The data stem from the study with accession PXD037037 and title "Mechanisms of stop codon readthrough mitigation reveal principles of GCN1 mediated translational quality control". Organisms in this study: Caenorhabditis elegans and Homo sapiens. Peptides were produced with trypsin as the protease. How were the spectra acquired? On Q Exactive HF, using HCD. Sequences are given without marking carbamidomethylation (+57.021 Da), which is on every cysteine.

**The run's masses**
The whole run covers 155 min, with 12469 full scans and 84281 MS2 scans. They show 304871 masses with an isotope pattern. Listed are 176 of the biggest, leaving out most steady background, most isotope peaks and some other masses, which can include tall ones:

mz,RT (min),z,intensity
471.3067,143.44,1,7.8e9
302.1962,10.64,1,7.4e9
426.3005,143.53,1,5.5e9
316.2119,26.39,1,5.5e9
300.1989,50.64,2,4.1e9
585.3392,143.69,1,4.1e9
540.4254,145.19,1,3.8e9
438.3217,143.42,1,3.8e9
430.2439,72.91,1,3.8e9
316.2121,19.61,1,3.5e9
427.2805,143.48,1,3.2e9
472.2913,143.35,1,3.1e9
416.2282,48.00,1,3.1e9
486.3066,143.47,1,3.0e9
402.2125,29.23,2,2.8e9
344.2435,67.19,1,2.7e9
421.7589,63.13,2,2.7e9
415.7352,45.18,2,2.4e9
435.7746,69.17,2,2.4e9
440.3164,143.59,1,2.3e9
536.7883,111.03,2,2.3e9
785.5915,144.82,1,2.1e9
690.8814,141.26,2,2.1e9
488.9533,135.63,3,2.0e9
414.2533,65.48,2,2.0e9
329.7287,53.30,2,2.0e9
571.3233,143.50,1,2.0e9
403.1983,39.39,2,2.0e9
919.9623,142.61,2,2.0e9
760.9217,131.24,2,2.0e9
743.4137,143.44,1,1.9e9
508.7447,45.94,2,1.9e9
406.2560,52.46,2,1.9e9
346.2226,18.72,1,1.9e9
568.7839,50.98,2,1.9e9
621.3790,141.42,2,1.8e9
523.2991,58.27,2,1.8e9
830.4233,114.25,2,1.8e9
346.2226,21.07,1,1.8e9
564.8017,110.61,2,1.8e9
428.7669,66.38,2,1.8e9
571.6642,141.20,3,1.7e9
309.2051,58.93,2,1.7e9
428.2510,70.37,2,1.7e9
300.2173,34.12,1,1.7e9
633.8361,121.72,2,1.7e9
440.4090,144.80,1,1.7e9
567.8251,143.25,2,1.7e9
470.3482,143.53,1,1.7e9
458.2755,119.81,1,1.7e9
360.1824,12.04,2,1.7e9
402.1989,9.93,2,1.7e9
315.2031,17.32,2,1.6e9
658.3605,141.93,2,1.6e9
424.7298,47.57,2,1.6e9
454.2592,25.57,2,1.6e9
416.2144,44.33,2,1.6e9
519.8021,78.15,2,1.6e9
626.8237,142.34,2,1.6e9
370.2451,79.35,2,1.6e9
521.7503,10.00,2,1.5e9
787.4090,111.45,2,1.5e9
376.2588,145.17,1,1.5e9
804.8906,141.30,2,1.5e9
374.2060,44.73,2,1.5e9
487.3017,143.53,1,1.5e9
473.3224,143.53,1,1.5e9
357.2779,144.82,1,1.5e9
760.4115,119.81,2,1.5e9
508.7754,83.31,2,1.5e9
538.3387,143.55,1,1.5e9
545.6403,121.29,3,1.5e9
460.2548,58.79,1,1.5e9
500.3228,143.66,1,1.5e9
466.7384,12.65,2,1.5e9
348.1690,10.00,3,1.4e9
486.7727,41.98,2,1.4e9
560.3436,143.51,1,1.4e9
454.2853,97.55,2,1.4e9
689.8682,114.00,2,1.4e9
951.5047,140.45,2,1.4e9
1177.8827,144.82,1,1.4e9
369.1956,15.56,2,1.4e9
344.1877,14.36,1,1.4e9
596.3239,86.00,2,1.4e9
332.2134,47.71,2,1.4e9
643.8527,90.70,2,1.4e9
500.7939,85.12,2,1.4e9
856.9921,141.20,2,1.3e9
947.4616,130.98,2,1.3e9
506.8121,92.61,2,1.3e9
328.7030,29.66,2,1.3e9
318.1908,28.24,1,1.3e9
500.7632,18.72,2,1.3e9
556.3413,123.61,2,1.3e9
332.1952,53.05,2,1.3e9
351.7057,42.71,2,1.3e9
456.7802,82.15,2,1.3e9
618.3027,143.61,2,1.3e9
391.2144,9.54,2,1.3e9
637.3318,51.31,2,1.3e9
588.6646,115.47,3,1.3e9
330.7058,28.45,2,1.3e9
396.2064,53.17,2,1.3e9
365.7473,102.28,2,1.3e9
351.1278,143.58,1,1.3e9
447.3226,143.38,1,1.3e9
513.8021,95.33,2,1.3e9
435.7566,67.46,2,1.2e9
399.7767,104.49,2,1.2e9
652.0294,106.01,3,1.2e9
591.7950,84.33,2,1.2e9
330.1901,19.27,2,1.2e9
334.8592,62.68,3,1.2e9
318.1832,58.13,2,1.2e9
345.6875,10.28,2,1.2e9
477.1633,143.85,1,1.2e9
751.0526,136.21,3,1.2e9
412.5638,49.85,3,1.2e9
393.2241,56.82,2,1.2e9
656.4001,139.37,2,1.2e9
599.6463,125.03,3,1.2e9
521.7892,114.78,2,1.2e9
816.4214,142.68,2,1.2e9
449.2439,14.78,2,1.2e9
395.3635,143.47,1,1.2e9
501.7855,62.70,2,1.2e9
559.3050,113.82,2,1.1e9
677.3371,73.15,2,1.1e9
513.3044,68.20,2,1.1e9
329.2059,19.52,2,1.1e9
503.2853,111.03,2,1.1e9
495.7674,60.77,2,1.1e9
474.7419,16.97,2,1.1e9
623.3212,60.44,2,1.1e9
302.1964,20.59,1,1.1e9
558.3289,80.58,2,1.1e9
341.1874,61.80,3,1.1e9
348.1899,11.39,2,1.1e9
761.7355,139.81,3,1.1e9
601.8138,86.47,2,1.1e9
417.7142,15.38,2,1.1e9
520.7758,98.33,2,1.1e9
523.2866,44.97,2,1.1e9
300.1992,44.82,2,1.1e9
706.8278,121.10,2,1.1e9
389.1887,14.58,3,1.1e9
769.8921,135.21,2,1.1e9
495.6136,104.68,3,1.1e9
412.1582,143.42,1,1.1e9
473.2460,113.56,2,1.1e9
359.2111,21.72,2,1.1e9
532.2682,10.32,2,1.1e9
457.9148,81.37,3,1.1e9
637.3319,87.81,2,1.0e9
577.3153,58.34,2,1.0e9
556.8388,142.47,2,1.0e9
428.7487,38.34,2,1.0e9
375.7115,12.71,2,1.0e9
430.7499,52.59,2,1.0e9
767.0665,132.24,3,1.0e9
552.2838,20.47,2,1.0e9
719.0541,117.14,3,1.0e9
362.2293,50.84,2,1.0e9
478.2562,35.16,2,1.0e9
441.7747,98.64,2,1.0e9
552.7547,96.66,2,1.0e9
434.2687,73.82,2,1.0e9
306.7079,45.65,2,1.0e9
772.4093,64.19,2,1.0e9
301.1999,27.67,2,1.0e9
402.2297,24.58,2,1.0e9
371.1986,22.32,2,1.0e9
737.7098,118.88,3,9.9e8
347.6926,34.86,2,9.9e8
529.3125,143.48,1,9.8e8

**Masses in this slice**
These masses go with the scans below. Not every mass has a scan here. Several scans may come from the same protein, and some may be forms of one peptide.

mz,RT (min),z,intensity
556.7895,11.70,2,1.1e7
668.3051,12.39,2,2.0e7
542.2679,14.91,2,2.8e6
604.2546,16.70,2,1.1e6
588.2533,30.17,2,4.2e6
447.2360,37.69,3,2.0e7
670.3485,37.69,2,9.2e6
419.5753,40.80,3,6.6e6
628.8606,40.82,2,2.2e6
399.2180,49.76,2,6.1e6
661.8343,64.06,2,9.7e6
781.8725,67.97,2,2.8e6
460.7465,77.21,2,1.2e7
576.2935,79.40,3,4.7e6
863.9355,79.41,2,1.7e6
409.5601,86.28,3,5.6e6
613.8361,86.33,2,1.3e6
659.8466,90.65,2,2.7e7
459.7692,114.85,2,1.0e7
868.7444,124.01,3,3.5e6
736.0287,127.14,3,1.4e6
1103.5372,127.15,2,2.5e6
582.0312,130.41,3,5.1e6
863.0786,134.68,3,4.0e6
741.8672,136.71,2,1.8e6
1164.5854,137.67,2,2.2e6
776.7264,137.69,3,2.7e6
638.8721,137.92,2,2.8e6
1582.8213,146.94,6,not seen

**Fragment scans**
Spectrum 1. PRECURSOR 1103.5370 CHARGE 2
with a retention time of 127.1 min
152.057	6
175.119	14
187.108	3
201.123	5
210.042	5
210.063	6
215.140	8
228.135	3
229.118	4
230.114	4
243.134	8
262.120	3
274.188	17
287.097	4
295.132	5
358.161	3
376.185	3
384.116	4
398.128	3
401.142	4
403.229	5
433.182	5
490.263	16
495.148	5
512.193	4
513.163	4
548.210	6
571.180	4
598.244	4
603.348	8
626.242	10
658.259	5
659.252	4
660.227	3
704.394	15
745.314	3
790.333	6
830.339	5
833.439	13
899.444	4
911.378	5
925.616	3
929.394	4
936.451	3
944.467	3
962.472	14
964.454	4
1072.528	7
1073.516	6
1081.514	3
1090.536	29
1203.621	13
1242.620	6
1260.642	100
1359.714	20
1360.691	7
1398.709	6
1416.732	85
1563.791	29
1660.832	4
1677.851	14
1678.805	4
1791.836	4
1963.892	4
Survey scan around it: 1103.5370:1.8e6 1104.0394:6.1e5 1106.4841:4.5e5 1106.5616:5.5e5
Matched peaks: y1 +R at 175.119 | y2 +V at 274.188 | y3 +E at 403.229 | y4 +S at 490.263 | y5 +L at 603.348 | y6 +T at 704.394 | y7 +E at 833.439 | y8 +E at 962.472 | y9 +Q at 1090.536 | y10 +I at 1203.621 | y11 +G at 1260.642 | y12 +V at 1359.714 | y13 +G at 1416.732 | y14 +F at 1563.791 | y15 +N at 1677.851 | b2 +IE at 243.134 | b3 +D at 358.161 | b7 at 790.333 | y8-H2O at 944.467 | y9-H2O at 1072.528 | y9-NH3 at 1073.516 | y11-H2O at 1242.620 | y13-H2O at 1398.709 | y15-NH3 at 1660.832 | b5-NH3 at 512.193 | b6-NH3 at 626.242 | b8-NH3 at 830.339 | b9-NH3 at 929.394 | a2 at 215.140 | int. LS at 201.123 | int. EV at 229.118 | int. NF at 262.120 | int. DGN at 287.097 | int. DGNN at 401.142 | int. GNNF at 433.182
Best hit: IEDGNNFGVGIQEETLSEVR
Confidence in the match: firm, 99%
Alternative assignments: none
Protein: Proteasome activator complex subunit 3 (psme-3, Q95PZ7)

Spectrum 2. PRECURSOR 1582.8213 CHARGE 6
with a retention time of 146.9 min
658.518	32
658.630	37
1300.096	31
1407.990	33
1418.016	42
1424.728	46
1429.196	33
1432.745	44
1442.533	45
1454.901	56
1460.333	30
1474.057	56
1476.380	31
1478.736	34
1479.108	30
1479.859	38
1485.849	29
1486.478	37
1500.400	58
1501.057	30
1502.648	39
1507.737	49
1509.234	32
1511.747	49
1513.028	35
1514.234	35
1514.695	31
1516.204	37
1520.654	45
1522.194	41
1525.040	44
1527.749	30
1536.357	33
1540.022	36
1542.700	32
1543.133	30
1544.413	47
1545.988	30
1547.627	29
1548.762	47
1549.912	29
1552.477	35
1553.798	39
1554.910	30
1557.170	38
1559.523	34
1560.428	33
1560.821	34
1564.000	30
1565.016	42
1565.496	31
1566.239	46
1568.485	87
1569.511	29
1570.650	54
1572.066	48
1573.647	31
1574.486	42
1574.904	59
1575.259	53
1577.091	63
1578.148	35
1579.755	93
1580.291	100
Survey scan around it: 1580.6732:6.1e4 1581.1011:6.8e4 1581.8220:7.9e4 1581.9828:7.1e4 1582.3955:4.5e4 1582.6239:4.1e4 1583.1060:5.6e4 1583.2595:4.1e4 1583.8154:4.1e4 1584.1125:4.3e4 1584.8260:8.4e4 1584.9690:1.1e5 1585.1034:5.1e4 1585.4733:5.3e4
Matched peaks: none made
Best hit: unknown

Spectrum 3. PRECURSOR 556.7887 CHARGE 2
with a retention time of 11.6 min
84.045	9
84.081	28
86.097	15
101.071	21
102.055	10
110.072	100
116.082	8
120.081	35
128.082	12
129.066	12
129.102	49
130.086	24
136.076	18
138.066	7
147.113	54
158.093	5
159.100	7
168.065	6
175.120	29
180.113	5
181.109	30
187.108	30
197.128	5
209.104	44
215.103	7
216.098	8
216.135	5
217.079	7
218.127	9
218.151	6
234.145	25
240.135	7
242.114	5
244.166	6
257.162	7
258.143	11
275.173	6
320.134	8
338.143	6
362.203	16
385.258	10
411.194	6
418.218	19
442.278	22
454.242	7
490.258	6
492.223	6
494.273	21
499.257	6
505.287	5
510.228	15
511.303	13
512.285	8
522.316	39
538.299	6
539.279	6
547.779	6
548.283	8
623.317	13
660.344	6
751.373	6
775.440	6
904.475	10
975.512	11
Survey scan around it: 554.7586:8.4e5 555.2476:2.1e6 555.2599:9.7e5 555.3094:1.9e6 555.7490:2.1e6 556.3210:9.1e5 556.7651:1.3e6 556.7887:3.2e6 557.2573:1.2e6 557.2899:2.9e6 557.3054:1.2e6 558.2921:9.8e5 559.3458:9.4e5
Matched peaks: y1 +K at 147.113 | y2 +Q at 275.173 | y3 +S at 362.203 | y4 +Q at 490.258 | y7 +TAL at 775.440 | y8 +E at 904.475 | y9 +A at 975.512 | b2 +HA at 209.104 | b3 +E at 338.143 | b5 +TA at 510.228 | b6 +L at 623.317 | b7 +Q at 751.373 | y1-H2O at 129.102 | y1-NH3 at 130.086 | y2-H2O at 257.162 | y2-NH3 at 258.143 | b3-H2O at 320.134 | b5-H2O at 492.223 | b8-NH3^2 at 411.194 | a2 at 181.109 | prec-H2O^2 at 547.779 | prec-NH3^2 at 548.283 | int. QS at 216.098 | imm(E-H2O) at 84.045 | imm(K-NH3) at 84.081 | imm(L/I) at 86.097 | imm(Q) at 101.071 | imm(E) at 102.055 | imm(H) at 110.072
Best hit: HAETALQSQK
Confidence in the match: firm, 99%
Alternative assignments: none
Protein: Sulfatase domain-containing protein (CELE_Y41E3.1, O62436)

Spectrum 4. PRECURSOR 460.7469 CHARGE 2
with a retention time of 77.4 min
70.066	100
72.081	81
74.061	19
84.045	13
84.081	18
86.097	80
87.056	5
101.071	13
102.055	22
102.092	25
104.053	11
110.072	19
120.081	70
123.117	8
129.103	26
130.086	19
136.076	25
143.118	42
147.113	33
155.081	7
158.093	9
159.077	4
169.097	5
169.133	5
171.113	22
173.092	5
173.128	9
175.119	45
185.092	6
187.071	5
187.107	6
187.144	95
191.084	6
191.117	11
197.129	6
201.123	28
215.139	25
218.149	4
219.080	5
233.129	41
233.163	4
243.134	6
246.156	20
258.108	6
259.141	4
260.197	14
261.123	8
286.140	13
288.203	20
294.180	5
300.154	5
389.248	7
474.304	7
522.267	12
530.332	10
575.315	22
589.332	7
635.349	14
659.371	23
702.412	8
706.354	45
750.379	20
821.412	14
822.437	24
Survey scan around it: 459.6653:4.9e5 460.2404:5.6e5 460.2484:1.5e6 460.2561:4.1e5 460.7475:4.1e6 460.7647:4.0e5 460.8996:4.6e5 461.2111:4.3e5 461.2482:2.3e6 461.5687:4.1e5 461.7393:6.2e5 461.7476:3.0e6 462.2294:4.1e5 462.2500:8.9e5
Matched peaks: y1 +R at 175.119 | y4 +VVT at 474.304 | y5 +D at 589.332 | y6 +L at 702.412 | b2 +M[+15.9949]A at 219.080 | y1-NH3 at 158.093 | y2-NH3 at 259.141 | b2-CH4SO at 155.081 | a2 at 191.084 | int. ALD at 300.154 | imm(V) at 72.081 | imm(T) at 74.061 | imm(L/I) at 86.097 | imm(M) at 104.053
Best hit: M[+15.9949]ALDVVTR
Confidence in the match: tentative, 55%
Alternative assignments: TLMGELTR (speculative, 20%)
Another sequence also explains some of the peaks.
Protein: Peptidase_M13_N domain-containing protein (nep-17, O45569), if the peptide is right

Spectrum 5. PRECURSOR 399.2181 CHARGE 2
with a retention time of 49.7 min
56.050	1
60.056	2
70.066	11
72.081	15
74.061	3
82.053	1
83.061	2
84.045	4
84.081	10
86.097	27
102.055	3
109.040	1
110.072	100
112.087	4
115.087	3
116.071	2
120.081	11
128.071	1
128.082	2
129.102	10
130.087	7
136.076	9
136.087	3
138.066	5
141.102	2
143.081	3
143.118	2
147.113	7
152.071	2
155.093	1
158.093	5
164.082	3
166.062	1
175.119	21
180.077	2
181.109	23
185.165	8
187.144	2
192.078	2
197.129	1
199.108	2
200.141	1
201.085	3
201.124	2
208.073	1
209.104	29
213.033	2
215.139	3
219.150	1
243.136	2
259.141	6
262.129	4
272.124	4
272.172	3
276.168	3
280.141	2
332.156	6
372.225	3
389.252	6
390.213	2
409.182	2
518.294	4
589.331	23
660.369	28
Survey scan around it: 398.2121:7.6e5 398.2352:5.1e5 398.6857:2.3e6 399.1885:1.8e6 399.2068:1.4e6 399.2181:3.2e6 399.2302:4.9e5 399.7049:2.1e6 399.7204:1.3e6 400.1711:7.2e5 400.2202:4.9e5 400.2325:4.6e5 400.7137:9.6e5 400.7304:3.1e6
Matched peaks: y1 +R at 175.119 | y2 +T at 276.168 | y3 +I at 389.252 | y4 +E at 518.294 | y5 +A at 589.331 | b2 +AH at 209.104 | b3 +A at 280.141 | b4 +E at 409.182 | y1-NH3 at 158.093 | y2-NH3 at 259.141 | y3-NH3 at 372.225 | b3-H2O at 262.129 | a2 at 181.109 | prec-H2O^2 at 390.213 | int. IT-CO at 187.144 | int. IT-H2O at 197.129 | int. AE at 201.085 | int. IT at 215.139 | int. EI at 243.136 | imm(T) at 74.061 | imm(E-H2O) at 84.045 | imm(L/I) at 86.097 | imm(E) at 102.055 | imm(H) at 110.072 | imm(R-NH3) at 112.087
Best hit: AHAEITR
Confidence in the match: fair, 65%
Alternative assignments: HAAEITR (speculative, 10%)
These differ by one swap of neighbours.
Protein: Four domain-type voltage-gated ion channel alpha-1 subunit (nca-2, G5EDM1), if the peptide is right

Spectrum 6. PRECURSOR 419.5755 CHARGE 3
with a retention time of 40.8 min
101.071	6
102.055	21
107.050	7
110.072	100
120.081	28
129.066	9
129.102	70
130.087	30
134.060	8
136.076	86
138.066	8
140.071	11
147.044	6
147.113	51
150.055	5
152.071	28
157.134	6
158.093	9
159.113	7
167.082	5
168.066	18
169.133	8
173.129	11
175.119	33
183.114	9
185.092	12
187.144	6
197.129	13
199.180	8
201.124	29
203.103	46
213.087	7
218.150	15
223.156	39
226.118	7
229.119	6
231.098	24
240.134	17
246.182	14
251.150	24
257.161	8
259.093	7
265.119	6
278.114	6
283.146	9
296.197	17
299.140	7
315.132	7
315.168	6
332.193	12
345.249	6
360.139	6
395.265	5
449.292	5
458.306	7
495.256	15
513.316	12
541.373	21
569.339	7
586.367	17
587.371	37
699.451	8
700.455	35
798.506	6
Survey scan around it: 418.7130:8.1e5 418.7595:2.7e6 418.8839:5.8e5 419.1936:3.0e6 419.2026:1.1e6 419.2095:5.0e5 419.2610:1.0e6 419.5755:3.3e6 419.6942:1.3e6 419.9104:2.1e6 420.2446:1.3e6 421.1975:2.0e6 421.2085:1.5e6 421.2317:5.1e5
Matched peaks: y1 +K at 147.113 | y2 +V at 246.182 | y3 +V at 345.249 | y3^2 at 173.129 | y5 +PV at 541.373 | y7 +EK at 798.506 | y8^2 +V at 449.292 | b2 +TE at 231.098 | b3 +E at 360.139 | y1-H2O at 129.102 | y1-NH3 at 130.087 | b2-H2O at 213.087 | a2 at 203.103 | int. PVV at 296.197 | int. PVVV at 395.265 | imm(E) at 102.055
Best hit: TEEVEKPVVVK
Confidence in the match: firm, 99%
Alternative assignments: none
Protein: Hypoxia up-regulated protein 1 (CELE_T14G8.3, Q22515)

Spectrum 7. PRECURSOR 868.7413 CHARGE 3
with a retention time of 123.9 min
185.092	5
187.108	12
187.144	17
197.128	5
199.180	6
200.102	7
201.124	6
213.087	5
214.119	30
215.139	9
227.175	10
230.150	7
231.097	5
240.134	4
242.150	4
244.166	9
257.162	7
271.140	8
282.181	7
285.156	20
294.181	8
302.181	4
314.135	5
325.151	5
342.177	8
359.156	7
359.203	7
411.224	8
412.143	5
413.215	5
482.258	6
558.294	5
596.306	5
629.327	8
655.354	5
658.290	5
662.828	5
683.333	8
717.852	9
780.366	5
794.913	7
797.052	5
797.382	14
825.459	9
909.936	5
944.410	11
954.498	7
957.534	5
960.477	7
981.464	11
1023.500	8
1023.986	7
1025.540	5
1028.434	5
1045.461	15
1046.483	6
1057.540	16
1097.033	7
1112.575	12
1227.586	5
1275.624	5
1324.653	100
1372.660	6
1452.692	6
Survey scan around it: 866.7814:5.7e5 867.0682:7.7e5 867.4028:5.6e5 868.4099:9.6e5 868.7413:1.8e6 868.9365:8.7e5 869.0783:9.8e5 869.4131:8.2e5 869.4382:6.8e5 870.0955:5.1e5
Matched peaks: y2 +FK at 294.181 | y4 +ST at 482.258 | y5 +N at 596.306 | y6 +S at 683.333 | y6^2 at 342.177 | y7 +N at 797.382 | y8 +M[+15.9949] at 944.410 | y9 +T at 1045.461 | b2 +TK at 230.150 | b9 at 957.534 | b13 at 1372.660 | y7-NH3 at 780.366 | y9-CH4SO at 981.464 | y9-NH3 at 1028.434
Best hit: TKPALEFAVNGDEWTM[+15.9949]NSNSTFK selected as M+1
Confidence in the match: tentative, 45%
Alternative assignments: TKPALEFAVN[+0.9840]GDEWTM[+15.9949]NSNSTFK (tentative, 45%)
Deamidation and a 13C precursor both add about 1 Da.
Protein: Fatty acid-binding protein homolog 9 (lbp-9, Q965W1)

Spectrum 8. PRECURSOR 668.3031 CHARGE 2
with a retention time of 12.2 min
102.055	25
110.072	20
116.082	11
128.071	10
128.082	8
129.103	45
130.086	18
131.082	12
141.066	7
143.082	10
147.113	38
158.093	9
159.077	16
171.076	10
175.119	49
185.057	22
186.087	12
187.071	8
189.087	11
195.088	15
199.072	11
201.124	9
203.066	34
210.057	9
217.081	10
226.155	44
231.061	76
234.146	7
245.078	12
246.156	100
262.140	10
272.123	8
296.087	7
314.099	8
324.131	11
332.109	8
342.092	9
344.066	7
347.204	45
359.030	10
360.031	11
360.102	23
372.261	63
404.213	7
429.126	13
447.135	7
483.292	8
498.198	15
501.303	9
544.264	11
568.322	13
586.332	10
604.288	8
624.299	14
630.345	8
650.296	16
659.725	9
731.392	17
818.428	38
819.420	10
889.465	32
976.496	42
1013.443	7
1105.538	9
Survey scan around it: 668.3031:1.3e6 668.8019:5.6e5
Matched peaks: y1 +K at 147.113 | y3 +PK at 372.261 | y4 +E at 501.303 | y5 +E at 630.345 | y6 +T at 731.392 | y7 +S at 818.428 | y8 +A at 889.465 | y9 +S at 976.496 | y10 +E at 1105.538 | b2 +DD at 231.061 | b3 +E at 360.102 | b4 +S at 447.135 | y1-H2O at 129.103 | y1-NH3 at 130.086 | y4-H2O at 483.292 | y10-H2O^2 at 544.264 | b3-H2O at 342.092 | b4-H2O at 429.126 | a2 at 203.066 | a3 at 332.109 | imm(E) at 102.055
Best hit: DDESASTEEPKK
Confidence in the match: firm, 99%
Alternative assignments: none
Protein: Hypoxia up-regulated protein 1 (CELE_T14G8.3, Q22515)

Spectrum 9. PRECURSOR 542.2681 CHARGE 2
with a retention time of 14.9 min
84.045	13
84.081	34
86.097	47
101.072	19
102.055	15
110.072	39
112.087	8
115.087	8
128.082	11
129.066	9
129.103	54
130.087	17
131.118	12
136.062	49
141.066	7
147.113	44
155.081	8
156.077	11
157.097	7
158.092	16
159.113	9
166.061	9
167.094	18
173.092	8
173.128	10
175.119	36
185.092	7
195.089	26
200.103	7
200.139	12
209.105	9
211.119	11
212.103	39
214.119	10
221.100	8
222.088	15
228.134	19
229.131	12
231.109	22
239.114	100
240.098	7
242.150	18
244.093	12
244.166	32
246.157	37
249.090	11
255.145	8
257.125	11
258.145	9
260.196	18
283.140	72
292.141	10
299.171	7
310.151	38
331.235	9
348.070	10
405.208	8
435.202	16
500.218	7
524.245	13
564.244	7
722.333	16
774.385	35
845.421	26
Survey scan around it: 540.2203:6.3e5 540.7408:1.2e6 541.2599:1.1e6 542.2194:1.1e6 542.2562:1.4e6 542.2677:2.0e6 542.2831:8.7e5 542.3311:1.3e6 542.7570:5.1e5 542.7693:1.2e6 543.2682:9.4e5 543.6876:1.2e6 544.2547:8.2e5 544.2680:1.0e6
Matched peaks: y1 +K at 147.113 | y3 +CQ at 435.202 | y4 +E at 564.244 | y6 +PL at 774.385 | y7 +A at 845.421 | b2 +TH at 239.114 | b3 +A at 310.151 | y1-H2O at 129.103 | y1-NH3 at 130.087 | y2-NH3 at 258.145 | b3-H2O at 292.141 | a2 at 211.119 | int. PLEC at 500.218 | imm(E-H2O) at 84.045 | imm(K-NH3) at 84.081 | imm(L/I) at 86.097 | imm(Q) at 101.072 | imm(E) at 102.055 | imm(H) at 110.072
Best hit: THAPLECQK
Confidence in the match: firm, 99%
Alternative assignments: none
Protein: Sulfatase domain-containing protein (CELE_Y41E3.1, O62436)

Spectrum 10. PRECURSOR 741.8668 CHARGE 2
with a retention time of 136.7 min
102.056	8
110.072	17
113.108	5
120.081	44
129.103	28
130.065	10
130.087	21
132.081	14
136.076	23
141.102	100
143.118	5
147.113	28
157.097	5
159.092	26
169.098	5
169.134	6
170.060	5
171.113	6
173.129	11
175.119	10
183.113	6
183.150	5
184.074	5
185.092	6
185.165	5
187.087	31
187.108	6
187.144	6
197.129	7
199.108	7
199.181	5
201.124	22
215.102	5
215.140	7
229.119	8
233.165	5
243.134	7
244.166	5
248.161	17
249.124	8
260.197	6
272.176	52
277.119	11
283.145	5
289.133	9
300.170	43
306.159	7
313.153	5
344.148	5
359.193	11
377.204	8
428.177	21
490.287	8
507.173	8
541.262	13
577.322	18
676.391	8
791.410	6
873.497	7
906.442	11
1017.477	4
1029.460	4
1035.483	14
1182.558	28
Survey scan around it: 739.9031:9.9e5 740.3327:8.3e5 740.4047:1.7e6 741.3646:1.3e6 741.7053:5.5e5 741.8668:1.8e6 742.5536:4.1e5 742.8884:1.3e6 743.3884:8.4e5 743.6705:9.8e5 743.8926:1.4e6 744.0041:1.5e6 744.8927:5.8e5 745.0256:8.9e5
Matched peaks: y1 +K at 147.113 | y2 +T at 248.161 | y3 +E at 377.204 | y4 +L at 490.287 | y5 +S at 577.322 | y6 +V at 676.391 | y7 +D at 791.410 | y8 +D at 906.442 | y9 +E at 1035.483 | y10 +F at 1182.558 | b2 +LW at 300.170 | y1-H2O at 129.103 | y1-NH3 at 130.087 | y3-H2O at 359.193 | y9-H2O at 1017.477 | a2 at 272.176 | int. VS-H2O at 169.098 | int. SL-CO at 173.129 | int. SL-H2O at 183.113 | int. VS at 187.108 | int. SL at 201.124 | int. DV at 215.102 | int. LE-CO at 215.140 | int. LE at 243.134 | int. FE-CO at 249.124 | int. FE at 277.119 | int. FEDD at 507.173 | imm(E) at 102.056 | imm(F) at 120.081 | imm(W) at 159.092
Best hit: LWFEDDVSLETK selected as M+1
Confidence in the match: firm, 98%
Alternative assignments: none
Protein: Hypoxia up-regulated protein 1 (CELE_T14G8.3, Q22515)

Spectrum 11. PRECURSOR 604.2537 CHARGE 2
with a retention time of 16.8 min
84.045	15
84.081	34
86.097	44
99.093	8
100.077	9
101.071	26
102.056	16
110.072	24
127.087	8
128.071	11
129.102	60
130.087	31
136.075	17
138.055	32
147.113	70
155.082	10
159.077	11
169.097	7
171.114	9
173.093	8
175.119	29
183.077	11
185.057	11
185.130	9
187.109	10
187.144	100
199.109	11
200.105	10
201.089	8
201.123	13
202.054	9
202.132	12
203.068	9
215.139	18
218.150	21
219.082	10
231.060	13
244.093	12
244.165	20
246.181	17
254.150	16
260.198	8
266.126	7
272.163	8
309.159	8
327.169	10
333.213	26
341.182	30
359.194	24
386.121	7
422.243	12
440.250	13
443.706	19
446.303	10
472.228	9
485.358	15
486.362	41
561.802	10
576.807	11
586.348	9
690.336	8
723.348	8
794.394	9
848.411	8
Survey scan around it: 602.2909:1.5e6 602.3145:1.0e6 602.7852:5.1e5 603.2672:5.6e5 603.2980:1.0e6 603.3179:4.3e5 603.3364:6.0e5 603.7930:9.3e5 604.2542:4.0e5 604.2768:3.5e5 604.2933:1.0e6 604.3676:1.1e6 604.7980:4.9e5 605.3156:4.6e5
Against scan 8, the neutral mass is about 128.10 Da lighter. Recurring here: scan 8's b2 and y1. Moved by the same mass: scan 8's y3 to 244.165 (y2 here), y7 to 690.336 (y6 here), y9 to 848.411 (y8 here).
Matched peaks: y1 +K at 147.113 | y2 +P at 244.165 | y6 at 690.336 | y8 +SA at 848.411 | b2 +DD at 231.060 | y1-H2O at 129.102 | y1-NH3 at 130.087 | a2 at 203.068 | imm(E-H2O) at 84.045 | imm(K-NH3) at 84.081 | imm(E) at 102.056
Best hit: DDESASTEEPK
Confidence in the match: fair, 75%
Alternative assignments: none
Protein: Hypoxia up-regulated protein 1 (CELE_T14G8.3, Q22515), if the peptide is right

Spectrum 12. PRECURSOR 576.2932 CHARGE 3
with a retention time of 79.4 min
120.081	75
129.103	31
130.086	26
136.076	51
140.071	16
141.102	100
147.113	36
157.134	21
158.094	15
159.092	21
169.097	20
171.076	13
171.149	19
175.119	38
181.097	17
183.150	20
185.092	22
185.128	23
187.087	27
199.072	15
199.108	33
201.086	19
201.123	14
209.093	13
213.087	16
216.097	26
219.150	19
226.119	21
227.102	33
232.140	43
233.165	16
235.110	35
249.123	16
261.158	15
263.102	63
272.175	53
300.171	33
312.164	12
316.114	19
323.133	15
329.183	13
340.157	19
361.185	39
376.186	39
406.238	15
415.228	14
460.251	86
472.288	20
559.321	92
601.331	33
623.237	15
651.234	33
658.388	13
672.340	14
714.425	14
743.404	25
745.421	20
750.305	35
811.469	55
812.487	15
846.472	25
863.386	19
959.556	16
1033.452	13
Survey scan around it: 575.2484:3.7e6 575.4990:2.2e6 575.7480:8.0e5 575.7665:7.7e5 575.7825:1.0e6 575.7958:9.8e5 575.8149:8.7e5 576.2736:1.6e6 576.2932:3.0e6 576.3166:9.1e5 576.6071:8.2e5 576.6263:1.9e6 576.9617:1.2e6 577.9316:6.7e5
Matched peaks: y1 +R at 175.119 | y2 +G at 232.140 | y3 +E at 361.185 | y3^2 at 181.097 | y4 +V at 460.251 | y5 +V at 559.321 | y6 +V at 658.388 | y7 +S at 745.421 | y8 +T at 846.472 | y9 +I at 959.556 | y1-NH3 at 158.094 | y8-NH3^2 at 415.228 | b2-H2O at 213.087 | b6-H2O at 651.234 | b7-H2O at 750.305 | b8-H2O at 863.386
Best hit: ETEDGHVITSVVVEGR
Confidence in the match: firm, 99%
Alternative assignments: none
Protein: Uncharacterized protein byn-1 (byn-1, Q20932)

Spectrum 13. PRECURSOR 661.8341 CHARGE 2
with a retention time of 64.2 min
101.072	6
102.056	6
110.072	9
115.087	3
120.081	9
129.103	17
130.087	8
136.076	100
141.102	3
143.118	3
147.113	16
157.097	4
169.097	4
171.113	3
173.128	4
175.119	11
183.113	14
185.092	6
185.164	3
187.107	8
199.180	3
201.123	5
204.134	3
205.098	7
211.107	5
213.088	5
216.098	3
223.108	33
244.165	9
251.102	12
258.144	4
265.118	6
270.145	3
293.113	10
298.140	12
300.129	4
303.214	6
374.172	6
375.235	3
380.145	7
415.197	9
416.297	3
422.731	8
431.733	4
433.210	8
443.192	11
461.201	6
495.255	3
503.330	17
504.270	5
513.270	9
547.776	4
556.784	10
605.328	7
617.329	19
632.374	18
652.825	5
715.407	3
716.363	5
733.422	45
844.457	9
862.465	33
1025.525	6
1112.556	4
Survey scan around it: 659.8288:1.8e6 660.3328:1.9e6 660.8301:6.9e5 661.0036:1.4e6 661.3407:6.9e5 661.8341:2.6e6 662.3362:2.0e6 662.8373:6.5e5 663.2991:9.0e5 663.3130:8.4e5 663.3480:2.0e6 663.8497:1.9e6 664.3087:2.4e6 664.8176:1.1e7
Matched peaks: y1 +K at 147.113 | y2 +R at 303.214 | y3 +L at 416.297 | y4 +S at 503.330 | y5 +E at 632.374 | y6 +T at 733.422 | y7 +E at 862.465 | y7^2 at 431.733 | y8 +Y at 1025.525 | y8^2 at 513.270 | y9 +S at 1112.556 | y9^2 at 556.784 | b2 +[-17.0265]-QV at 211.107 | b3 +S at 298.140 | b4 +Y at 461.201 | y1-H2O at 129.103 | y1-NH3 at 130.087 | y6-H2O at 715.407 | y7-H2O at 844.457 | y7-H2O^2 at 422.731 | y8-H2O^2 at 504.270 | y9-H2O^2 at 547.776 | b4-H2O at 443.192 | a2 at 183.113 | a3 at 270.145 | a4 at 433.210 | prec-H2O^2 at 652.825 | int. VS-H2O at 169.097 | int. SL-CO at 173.128 | int. VS at 187.107 | int. SL at 201.123 | int. SY-CO at 223.108 | int. SY at 251.102 | int. YE-CO at 265.118 | int. YE at 293.113 | int. SYE at 380.145 | imm(Q) at 101.072 | imm(E) at 102.056 | imm(Y) at 136.076
Best hit: [-17.0265]-QVSYETESLRK
Confidence in the match: firm, 99%
Alternative assignments: none
Protein: Nematode cuticle collagen N-terminal domain-containing protein (col-101, O45105)

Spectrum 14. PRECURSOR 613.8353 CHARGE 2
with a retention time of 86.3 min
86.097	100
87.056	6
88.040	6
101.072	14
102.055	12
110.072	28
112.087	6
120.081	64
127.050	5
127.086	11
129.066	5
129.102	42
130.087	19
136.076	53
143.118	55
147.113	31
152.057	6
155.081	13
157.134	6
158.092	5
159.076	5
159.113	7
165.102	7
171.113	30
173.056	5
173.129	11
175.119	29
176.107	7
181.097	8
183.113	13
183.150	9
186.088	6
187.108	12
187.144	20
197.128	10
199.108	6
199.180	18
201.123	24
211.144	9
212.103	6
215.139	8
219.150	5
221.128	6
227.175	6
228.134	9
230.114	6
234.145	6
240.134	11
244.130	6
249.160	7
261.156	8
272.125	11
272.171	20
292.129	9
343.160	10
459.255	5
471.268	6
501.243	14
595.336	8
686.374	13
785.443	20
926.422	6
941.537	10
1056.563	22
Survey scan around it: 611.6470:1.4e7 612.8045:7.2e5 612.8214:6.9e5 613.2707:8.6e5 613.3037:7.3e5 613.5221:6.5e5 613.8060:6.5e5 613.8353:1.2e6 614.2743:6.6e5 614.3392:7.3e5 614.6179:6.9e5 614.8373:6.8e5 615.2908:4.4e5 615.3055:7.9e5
Matched peaks: y1 +R at 175.119 | y5 at 686.374 | y6 +V at 785.443 | y8 +GV at 941.537 | y8^2 at 471.268 | y9 +D at 1056.563 | b2 +AV at 171.113 | b4 +DG at 343.160 | y1-NH3 at 158.092 | a2 at 143.118 | int. DG at 173.056 | int. VDG at 272.125 | imm(L/I) at 86.097 | imm(N) at 87.056 | imm(D) at 88.040 | imm(H) at 110.072 | imm(R-NH3) at 112.087 | imm(F) at 120.081
Best hit: AVDGVVNHFIR
Confidence in the match: firm, 99%
Alternative assignments: none
Protein: Uncharacterized protein byn-1 (byn-1, Q20932)

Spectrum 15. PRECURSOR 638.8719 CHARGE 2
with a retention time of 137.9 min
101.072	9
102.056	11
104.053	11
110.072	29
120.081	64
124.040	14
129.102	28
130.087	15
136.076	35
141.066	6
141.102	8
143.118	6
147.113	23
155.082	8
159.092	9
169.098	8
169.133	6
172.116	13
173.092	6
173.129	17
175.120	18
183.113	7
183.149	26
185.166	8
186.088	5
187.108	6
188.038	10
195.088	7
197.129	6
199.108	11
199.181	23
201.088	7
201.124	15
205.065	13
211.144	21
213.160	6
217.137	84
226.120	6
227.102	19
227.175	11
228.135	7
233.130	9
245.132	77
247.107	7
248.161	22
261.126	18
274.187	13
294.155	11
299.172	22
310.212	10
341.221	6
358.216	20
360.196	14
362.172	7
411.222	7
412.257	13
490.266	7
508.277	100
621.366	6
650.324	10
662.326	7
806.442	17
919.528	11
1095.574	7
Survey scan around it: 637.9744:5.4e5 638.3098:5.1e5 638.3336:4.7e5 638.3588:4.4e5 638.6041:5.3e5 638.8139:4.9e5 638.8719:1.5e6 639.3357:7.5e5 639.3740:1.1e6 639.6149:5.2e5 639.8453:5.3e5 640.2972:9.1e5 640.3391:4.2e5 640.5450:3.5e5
Matched peaks: y1 +K at 147.113 | y2 +T at 248.161 | y3 +Y at 411.222 | y4 +P at 508.277 | y5 +I at 621.366 | y7 +NA at 806.442 | y8 +I at 919.528 | b2 +ML at 245.132 | b3 +I at 358.216 | y1-H2O at 129.102 | y1-NH3 at 130.087 | y4-H2O at 490.266 | a2 at 217.137 | int. IP-CO at 183.149 | int. NA at 186.088 | int. LI-CO at 199.181 | int. IP at 211.144 | int. LI at 227.175 | int. IN at 228.135 | int. PY-CO at 233.130 | int. PY at 261.126 | int. INA at 299.172 | int. IIN at 341.221 | int. PYT at 362.172 | int. IINA at 412.257 | imm(M) at 104.053 | imm(Y) at 136.076
Best hit: MLIINAIPYTK
Confidence in the match: firm, 99%
Alternative assignments: none
Protein: RuvB-like 2 (ruvb-2, Q9GZH2)

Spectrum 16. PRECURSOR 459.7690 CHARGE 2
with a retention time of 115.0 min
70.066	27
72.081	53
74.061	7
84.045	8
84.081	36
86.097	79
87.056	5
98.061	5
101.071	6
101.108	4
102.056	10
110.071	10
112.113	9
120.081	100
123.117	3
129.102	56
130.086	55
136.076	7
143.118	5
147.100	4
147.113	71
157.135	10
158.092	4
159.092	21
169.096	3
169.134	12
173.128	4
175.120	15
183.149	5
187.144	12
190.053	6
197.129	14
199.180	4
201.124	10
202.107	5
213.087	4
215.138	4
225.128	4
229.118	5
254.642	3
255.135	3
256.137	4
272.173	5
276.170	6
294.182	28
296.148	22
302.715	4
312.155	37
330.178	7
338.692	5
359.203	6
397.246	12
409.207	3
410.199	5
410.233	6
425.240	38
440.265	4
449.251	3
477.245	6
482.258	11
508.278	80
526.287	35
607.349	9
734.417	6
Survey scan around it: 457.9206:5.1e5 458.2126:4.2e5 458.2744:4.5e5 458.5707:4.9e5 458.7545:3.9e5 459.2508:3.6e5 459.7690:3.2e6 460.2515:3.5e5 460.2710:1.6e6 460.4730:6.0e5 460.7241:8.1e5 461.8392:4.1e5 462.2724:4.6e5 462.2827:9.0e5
Matched peaks: y1 +K at 147.113 | y2 +F at 294.182 | y4 +DV at 508.278 | y4^2 at 254.642 | b2 +TV at 201.124 | b5 +LPD at 526.287 | y1-H2O at 129.102 | y1-NH3 at 130.086 | y2-H2O at 276.170 | b6-H2O at 607.349 | a1 at 74.061 | a2 at 173.128 | int. PD at 213.087 | int. PDV at 312.155 | int. VLPD at 425.240 | imm(P) at 70.066 | imm(V) at 72.081 | imm(K-NH3) at 84.081 | imm(L/I) at 86.097 | imm(K) at 101.108 | imm(F) at 120.081
Best hit: TVLPDVFK
Confidence in the match: tentative, 55%
Alternative assignments: none
Protein: Uncharacterized protein (CELE_T27F6.10, A9UJP6), if the peptide is right

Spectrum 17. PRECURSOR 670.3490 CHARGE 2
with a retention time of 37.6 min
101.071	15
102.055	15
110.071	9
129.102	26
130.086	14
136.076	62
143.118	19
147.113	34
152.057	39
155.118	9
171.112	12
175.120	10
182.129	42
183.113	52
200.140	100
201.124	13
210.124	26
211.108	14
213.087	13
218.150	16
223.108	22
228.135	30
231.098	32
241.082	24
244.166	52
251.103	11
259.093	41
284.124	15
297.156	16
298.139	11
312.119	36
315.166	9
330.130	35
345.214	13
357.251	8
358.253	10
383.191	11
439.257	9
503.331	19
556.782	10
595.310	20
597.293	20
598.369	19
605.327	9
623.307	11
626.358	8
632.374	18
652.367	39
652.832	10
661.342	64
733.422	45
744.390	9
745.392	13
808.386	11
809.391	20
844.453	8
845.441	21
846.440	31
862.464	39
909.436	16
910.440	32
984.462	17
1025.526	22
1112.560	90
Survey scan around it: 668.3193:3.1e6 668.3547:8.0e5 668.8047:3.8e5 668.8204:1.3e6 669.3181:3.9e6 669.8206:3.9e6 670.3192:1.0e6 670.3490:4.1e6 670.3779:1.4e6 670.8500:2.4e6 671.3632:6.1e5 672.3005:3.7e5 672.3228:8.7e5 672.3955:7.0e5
Relative to scan 13, the neutral mass is about 17.03 Da heavier. The peaks in common include that scan's y1, y4, y5, y6, y7, y8, y9 and y9^2. Shifted by that mass: that scan's b2 to 228.135, b3 to 315.166.
Matched peaks: y1 +K at 147.113 | y4 +SLR at 503.331 | y5 +E at 632.374 | y6 +T at 733.422 | y7 +E at 862.464 | y8 +Y at 1025.526 | y9 +S at 1112.560 | y9^2 at 556.782 | b2 +QV at 228.135 | b3 +S at 315.166 | b10^2 at 597.293 | y1-H2O at 129.102 | y1-NH3 at 130.086 | y7-H2O at 844.453 | y7-NH3 at 845.441 | b2-H2O at 210.124 | b2-NH3 at 211.108 | b3-H2O at 297.156 | b3-NH3 at 298.139 | a1 at 101.071 | a2 at 200.140 | prec-H2O^2 at 661.342 | int. SL-H2O at 183.113 | int. SL at 201.124 | int. ET-H2O at 213.087 | int. SY-CO at 223.108 | int. ET at 231.098 | int. SY at 251.103 | imm(E) at 102.055 | imm(Y) at 136.076
Best hit: QVSYETESLRK
Confidence in the match: firm, 99%
Alternative assignments: none
Protein: Nematode cuticle collagen N-terminal domain-containing protein (col-101, O45105)

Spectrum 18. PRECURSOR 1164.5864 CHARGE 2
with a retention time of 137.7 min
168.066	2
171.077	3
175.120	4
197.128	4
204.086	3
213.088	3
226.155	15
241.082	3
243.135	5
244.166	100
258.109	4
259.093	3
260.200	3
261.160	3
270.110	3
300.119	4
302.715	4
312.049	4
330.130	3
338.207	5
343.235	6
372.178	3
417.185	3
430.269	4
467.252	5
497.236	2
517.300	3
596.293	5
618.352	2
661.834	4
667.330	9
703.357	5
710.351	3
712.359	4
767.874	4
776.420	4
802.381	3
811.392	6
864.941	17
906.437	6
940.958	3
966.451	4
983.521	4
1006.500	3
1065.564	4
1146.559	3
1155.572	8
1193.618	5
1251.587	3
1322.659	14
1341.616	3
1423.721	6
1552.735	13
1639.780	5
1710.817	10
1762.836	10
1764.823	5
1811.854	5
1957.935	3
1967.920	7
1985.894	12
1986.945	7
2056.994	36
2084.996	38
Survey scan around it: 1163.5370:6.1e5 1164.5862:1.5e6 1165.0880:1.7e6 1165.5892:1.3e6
Matched peaks: y2 +PK at 244.166 | y3 +V at 343.235 | y4 +S at 430.269 | y5 +S at 517.300 | y6 +T at 618.352 | y8 +SA at 776.420 | y10 +TE at 1006.500 | y13^2 +RQE at 710.351 | b3 +[-17.0265]-QLL at 338.207 | b4 +E at 467.252 | b5 +E at 596.293 | b6 +A at 667.330 | b9 +LER at 1065.564 | b10 +Q at 1193.618 | b11 +E at 1322.659 | b11^2 at 661.834 | b12 +T at 1423.721 | b12^2 at 712.359 | b13 +E at 1552.735 | b14 +S at 1639.780 | b15 +A at 1710.817 | b16 +T at 1811.854 | b16^2 at 906.437 | b18 +SS at 1985.894 | b19 +V at 2084.996 | y2-H2O at 226.155 | b12-H2O^2 at 703.357 | b13-H2O^2 at 767.874 | b14-H2O^2 at 811.392 | b17-H2O^2 at 940.958 | b18-H2O at 1967.920 | a2 at 197.128 | a18 at 1957.935 | a19 at 2056.994 | prec-H2O^2 at 1155.572 | int. EE-H2O at 241.082 | int. LE at 243.135 | int. QE at 258.109 | int. EE at 259.093 | int. EEA at 330.130 | int. LEE at 372.178
Best hit: [-17.0265]-QLLEEALERQETESATSSVPK
Confidence in the match: firm, 99%
Alternative assignments: none
Protein: Uncharacterized protein byn-1 (byn-1, Q20932)

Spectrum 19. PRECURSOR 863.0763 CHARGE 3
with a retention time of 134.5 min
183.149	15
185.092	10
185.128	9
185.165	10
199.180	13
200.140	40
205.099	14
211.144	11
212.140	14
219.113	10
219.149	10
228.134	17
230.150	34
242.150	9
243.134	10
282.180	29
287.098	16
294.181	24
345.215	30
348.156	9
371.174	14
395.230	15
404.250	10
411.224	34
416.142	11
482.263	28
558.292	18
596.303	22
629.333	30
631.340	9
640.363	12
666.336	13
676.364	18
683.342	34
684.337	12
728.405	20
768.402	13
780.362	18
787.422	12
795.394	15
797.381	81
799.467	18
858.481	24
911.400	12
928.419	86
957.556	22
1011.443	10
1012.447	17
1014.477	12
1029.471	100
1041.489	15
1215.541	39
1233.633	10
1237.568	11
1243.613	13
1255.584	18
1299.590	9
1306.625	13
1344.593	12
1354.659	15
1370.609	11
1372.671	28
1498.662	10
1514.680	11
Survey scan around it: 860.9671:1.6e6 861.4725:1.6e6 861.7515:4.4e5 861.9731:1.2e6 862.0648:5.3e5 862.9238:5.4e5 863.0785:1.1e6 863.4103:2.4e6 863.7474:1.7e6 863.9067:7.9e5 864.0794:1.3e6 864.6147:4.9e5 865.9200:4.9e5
Matched peaks: y2 +FK at 294.181 | y3 +T at 395.230 | y4 +S at 482.263 | y5 +N at 596.303 | y6 +S at 683.342 | y7 +N at 797.381 | y8 +M at 928.419 | y9 +T at 1029.471 | y10 +W at 1215.541 | y11 +E at 1344.593 | b2 +TK at 230.150 | b6 at 640.363 | b8 +FA at 858.481 | b9 +V at 957.556 | b12 +NGD at 1243.613 | b13 +E at 1372.671 | y7-NH3 at 780.362 | y8-NH3 at 911.400 | y9-H2O at 1011.443 | y9-NH3 at 1012.447 | b2-H2O at 212.140 | b13-H2O at 1354.659 | int. AL at 185.128 | int. FA at 219.113 | int. LE at 243.134 | int. PAL at 282.180 | int. NGD at 287.098 | int. EFA at 348.156 | int. PALE at 411.224 | int. NGDE at 416.142 | int. PALEF at 558.292 | int. PALEFA at 629.333
Best hit: TKPALEFAVNGDEWTMNSNSTFK
Confidence in the match: firm, 99%
Alternative assignments: none
Protein: Fatty acid-binding protein homolog 9 (lbp-9, Q965W1)

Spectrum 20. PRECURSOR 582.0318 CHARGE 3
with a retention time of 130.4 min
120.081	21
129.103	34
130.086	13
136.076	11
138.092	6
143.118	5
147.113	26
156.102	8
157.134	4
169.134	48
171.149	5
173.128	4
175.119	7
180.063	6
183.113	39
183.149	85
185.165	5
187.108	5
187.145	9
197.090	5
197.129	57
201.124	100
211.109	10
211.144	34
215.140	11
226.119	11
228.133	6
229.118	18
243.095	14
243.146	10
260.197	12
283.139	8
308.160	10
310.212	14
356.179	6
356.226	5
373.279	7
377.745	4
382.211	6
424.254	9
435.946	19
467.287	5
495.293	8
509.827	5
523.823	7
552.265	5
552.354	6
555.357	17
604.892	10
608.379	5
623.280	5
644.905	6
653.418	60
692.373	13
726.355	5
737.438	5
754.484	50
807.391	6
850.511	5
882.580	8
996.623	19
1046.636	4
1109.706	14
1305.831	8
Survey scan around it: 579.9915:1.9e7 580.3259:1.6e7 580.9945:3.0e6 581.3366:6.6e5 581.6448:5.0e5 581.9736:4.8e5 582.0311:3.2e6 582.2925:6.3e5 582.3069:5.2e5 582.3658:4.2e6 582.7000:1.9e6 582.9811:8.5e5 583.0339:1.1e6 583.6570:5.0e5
Matched peaks: y1 +K at 147.113 | y2 +L at 260.197 | y3 +L at 373.279 | y3^2 at 187.145 | y7 at 754.484 | y7^2 at 377.745 | y8 +K at 882.580 | y9 +N at 996.623 | y10 +I at 1109.706 | y10^2 at 555.357 | y11^2 +V at 604.892 | y12 +P at 1305.831 | y12^2 at 653.418 | b2 +EV at 229.118 | y1-H2O at 129.103 | y1-NH3 at 130.086 | y12-NH3^2 at 644.905 | b2-H2O at 211.109 | b3-H2O at 308.160 | a2 at 201.124 | int. VP-CO at 169.134 | int. PL-CO at 183.149 | int. VP at 197.129 | int. PL at 211.144 | int. IN at 228.133 | int. NK at 243.146 | int. PGQ at 283.139 | int. VPL at 310.212 | int. PGQV at 382.211 | int. PVIN at 424.254 | int. PGQVL at 495.293 | int. PVINK at 552.354 | int. PGQVLL at 608.379
Best hit: EVPLPVINKPGQVLLK
Confidence in the match: firm, 99%
Alternative assignments: none
Protein: Reticulon-4-interacting protein 1, mitochondrial (rad-8, Q4W4Z2)

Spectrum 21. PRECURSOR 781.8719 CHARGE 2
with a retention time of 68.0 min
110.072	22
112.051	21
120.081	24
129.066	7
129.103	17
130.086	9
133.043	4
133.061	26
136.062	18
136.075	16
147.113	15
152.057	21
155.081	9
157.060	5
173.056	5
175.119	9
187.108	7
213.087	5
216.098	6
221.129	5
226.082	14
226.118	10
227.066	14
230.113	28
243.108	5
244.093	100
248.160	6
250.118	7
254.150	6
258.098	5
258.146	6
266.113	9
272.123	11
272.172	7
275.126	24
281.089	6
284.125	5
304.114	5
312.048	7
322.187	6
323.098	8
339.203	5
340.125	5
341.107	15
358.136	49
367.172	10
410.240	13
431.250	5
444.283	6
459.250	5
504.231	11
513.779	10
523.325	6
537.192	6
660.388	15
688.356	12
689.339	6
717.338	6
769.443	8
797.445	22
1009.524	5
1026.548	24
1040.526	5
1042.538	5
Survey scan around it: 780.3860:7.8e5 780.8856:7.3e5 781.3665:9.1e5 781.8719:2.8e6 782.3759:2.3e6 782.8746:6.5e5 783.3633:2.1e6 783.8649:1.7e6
Matched peaks: none made
Best hit: unassigned

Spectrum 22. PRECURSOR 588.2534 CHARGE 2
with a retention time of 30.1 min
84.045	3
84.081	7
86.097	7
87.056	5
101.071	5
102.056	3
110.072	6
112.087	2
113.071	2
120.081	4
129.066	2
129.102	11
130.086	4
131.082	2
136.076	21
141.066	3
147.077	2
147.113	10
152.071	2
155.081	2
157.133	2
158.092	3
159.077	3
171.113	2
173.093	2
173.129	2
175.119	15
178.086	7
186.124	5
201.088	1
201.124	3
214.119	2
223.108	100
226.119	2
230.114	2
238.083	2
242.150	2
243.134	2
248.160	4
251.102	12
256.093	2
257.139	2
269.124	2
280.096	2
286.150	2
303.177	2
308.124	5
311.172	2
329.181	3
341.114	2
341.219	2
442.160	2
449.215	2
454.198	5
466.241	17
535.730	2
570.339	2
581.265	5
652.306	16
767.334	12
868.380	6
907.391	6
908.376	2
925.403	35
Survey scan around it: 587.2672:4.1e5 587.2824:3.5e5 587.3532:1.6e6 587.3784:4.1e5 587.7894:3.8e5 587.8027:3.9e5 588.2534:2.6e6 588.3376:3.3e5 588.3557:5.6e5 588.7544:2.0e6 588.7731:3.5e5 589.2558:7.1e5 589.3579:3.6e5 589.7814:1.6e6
Matched peaks: y1 +R at 175.119 | y2 +Q at 303.177 | y3 +Y at 466.241 | y4 +D at 581.265 | y5 +A at 652.306 | y6 +D at 767.334 | y7 +T at 868.380 | y8 +G at 925.403 | b2 +SY at 251.102 | b3 +G at 308.124 | y1-NH3 at 158.092 | y2-NH3 at 286.150 | y3-NH3 at 449.215 | y8-H2O at 907.391 | y8-NH3 at 908.376 | y8-H2O^2 at 454.198 | y9-H2O^2 at 535.730 | a2 at 223.108 | int. GT-CO at 131.082 | int. GT-H2O at 141.066 | int. GT at 159.077 | imm(Q-NH3) at 84.045 | imm(Q) at 101.071 | imm(R-NH3) at 112.087 | imm(Y) at 136.076
Best hit: SYGTDADYQR
Confidence in the match: firm, 99%
Alternative assignments: none
Protein: Mannosyl-oligosaccharide glucosidase (mogs-1, Q19426)

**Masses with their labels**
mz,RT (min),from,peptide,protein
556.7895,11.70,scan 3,HAETALQSQK,Sulfatase domain-containing protein (O62436)
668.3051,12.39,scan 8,DDESASTEEPKK,Hypoxia up-regulated protein 1 (Q22515)
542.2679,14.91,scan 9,THAPLECQK,Sulfatase domain-containing protein (O62436)
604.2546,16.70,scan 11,DDESASTEEPK (uncertain),"Hypoxia up-regulated protein 1 (Q22515), if the peptide is right"
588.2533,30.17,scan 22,SYGTDADYQR,mogs-1
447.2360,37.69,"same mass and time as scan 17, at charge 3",QVSYETESLRK,col-101
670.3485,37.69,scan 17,QVSYETESLRK,col-101
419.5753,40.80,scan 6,TEEVEKPVVVK,Hypoxia up-regulated protein 1 (Q22515)
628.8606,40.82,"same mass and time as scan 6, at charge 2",TEEVEKPVVVK,Hypoxia up-regulated protein 1 (Q22515)
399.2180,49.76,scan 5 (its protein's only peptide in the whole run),AHAEITR (uncertain),"nca-2, if the peptide is right (rests on one peptide)"
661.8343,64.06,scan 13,[-17.0265]-QVSYETESLRK,col-101
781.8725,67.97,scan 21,unassigned,-
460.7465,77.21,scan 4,M[+15.9949]ALDVVTR (uncertain),"nep-17, if the peptide is right"
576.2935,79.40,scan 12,ETEDGHVITSVVVEGR,byn-1
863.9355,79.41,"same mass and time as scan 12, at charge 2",ETEDGHVITSVVVEGR,byn-1
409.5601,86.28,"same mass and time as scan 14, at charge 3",AVDGVVNHFIR,byn-1
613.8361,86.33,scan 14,AVDGVVNHFIR,byn-1
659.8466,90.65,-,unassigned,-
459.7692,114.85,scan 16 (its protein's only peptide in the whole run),TVLPDVFK (uncertain),"Uncharacterized protein (A9UJP6), if the peptide is right (rests on one peptide)"
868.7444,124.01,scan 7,TKPALEFAVNGDEWTM[+15.9949]NSNSTFK selected as M+1 (uncertain),lbp-9
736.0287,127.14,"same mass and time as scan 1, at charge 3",IEDGNNFGVGIQEETLSEVR,psme-3
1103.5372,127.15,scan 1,IEDGNNFGVGIQEETLSEVR,psme-3
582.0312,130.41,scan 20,EVPLPVINKPGQVLLK,rad-8
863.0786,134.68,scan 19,TKPALEFAVNGDEWTMNSNSTFK,lbp-9
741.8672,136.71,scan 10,LWFEDDVSLETK selected as M+1,Hypoxia up-regulated protein 1 (Q22515)
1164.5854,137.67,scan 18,[-17.0265]-QLLEEALERQETESATSSVPK,byn-1
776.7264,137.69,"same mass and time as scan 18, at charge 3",[-17.0265]-QLLEEALERQETESATSSVPK,byn-1
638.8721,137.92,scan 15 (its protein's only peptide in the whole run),MLIINAIPYTK,ruvb-2 (rests on one peptide)
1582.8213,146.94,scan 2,unassigned,-

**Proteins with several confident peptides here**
- Scans 3 and 9: 2 peptides of Sulfatase domain-containing protein (CELE_Y41E3.1, O62436). These scans cover residues 75-84 and 103-111 of its 682 residues.
- Scans 6, 8 and 10: 3 peptides of Hypoxia up-regulated protein 1 (CELE_T14G8.3, Q22515). These scans cover residues 603-613, 711-722 and 901-912 of its 921 residues. Scan 11 may belong here too.
- Scans 12, 14 and 18: 3 peptides of Uncharacterized protein byn-1 (byn-1, Q20932). These scans cover residues 67-87, 358-368 and 427-442 of its 449 residues.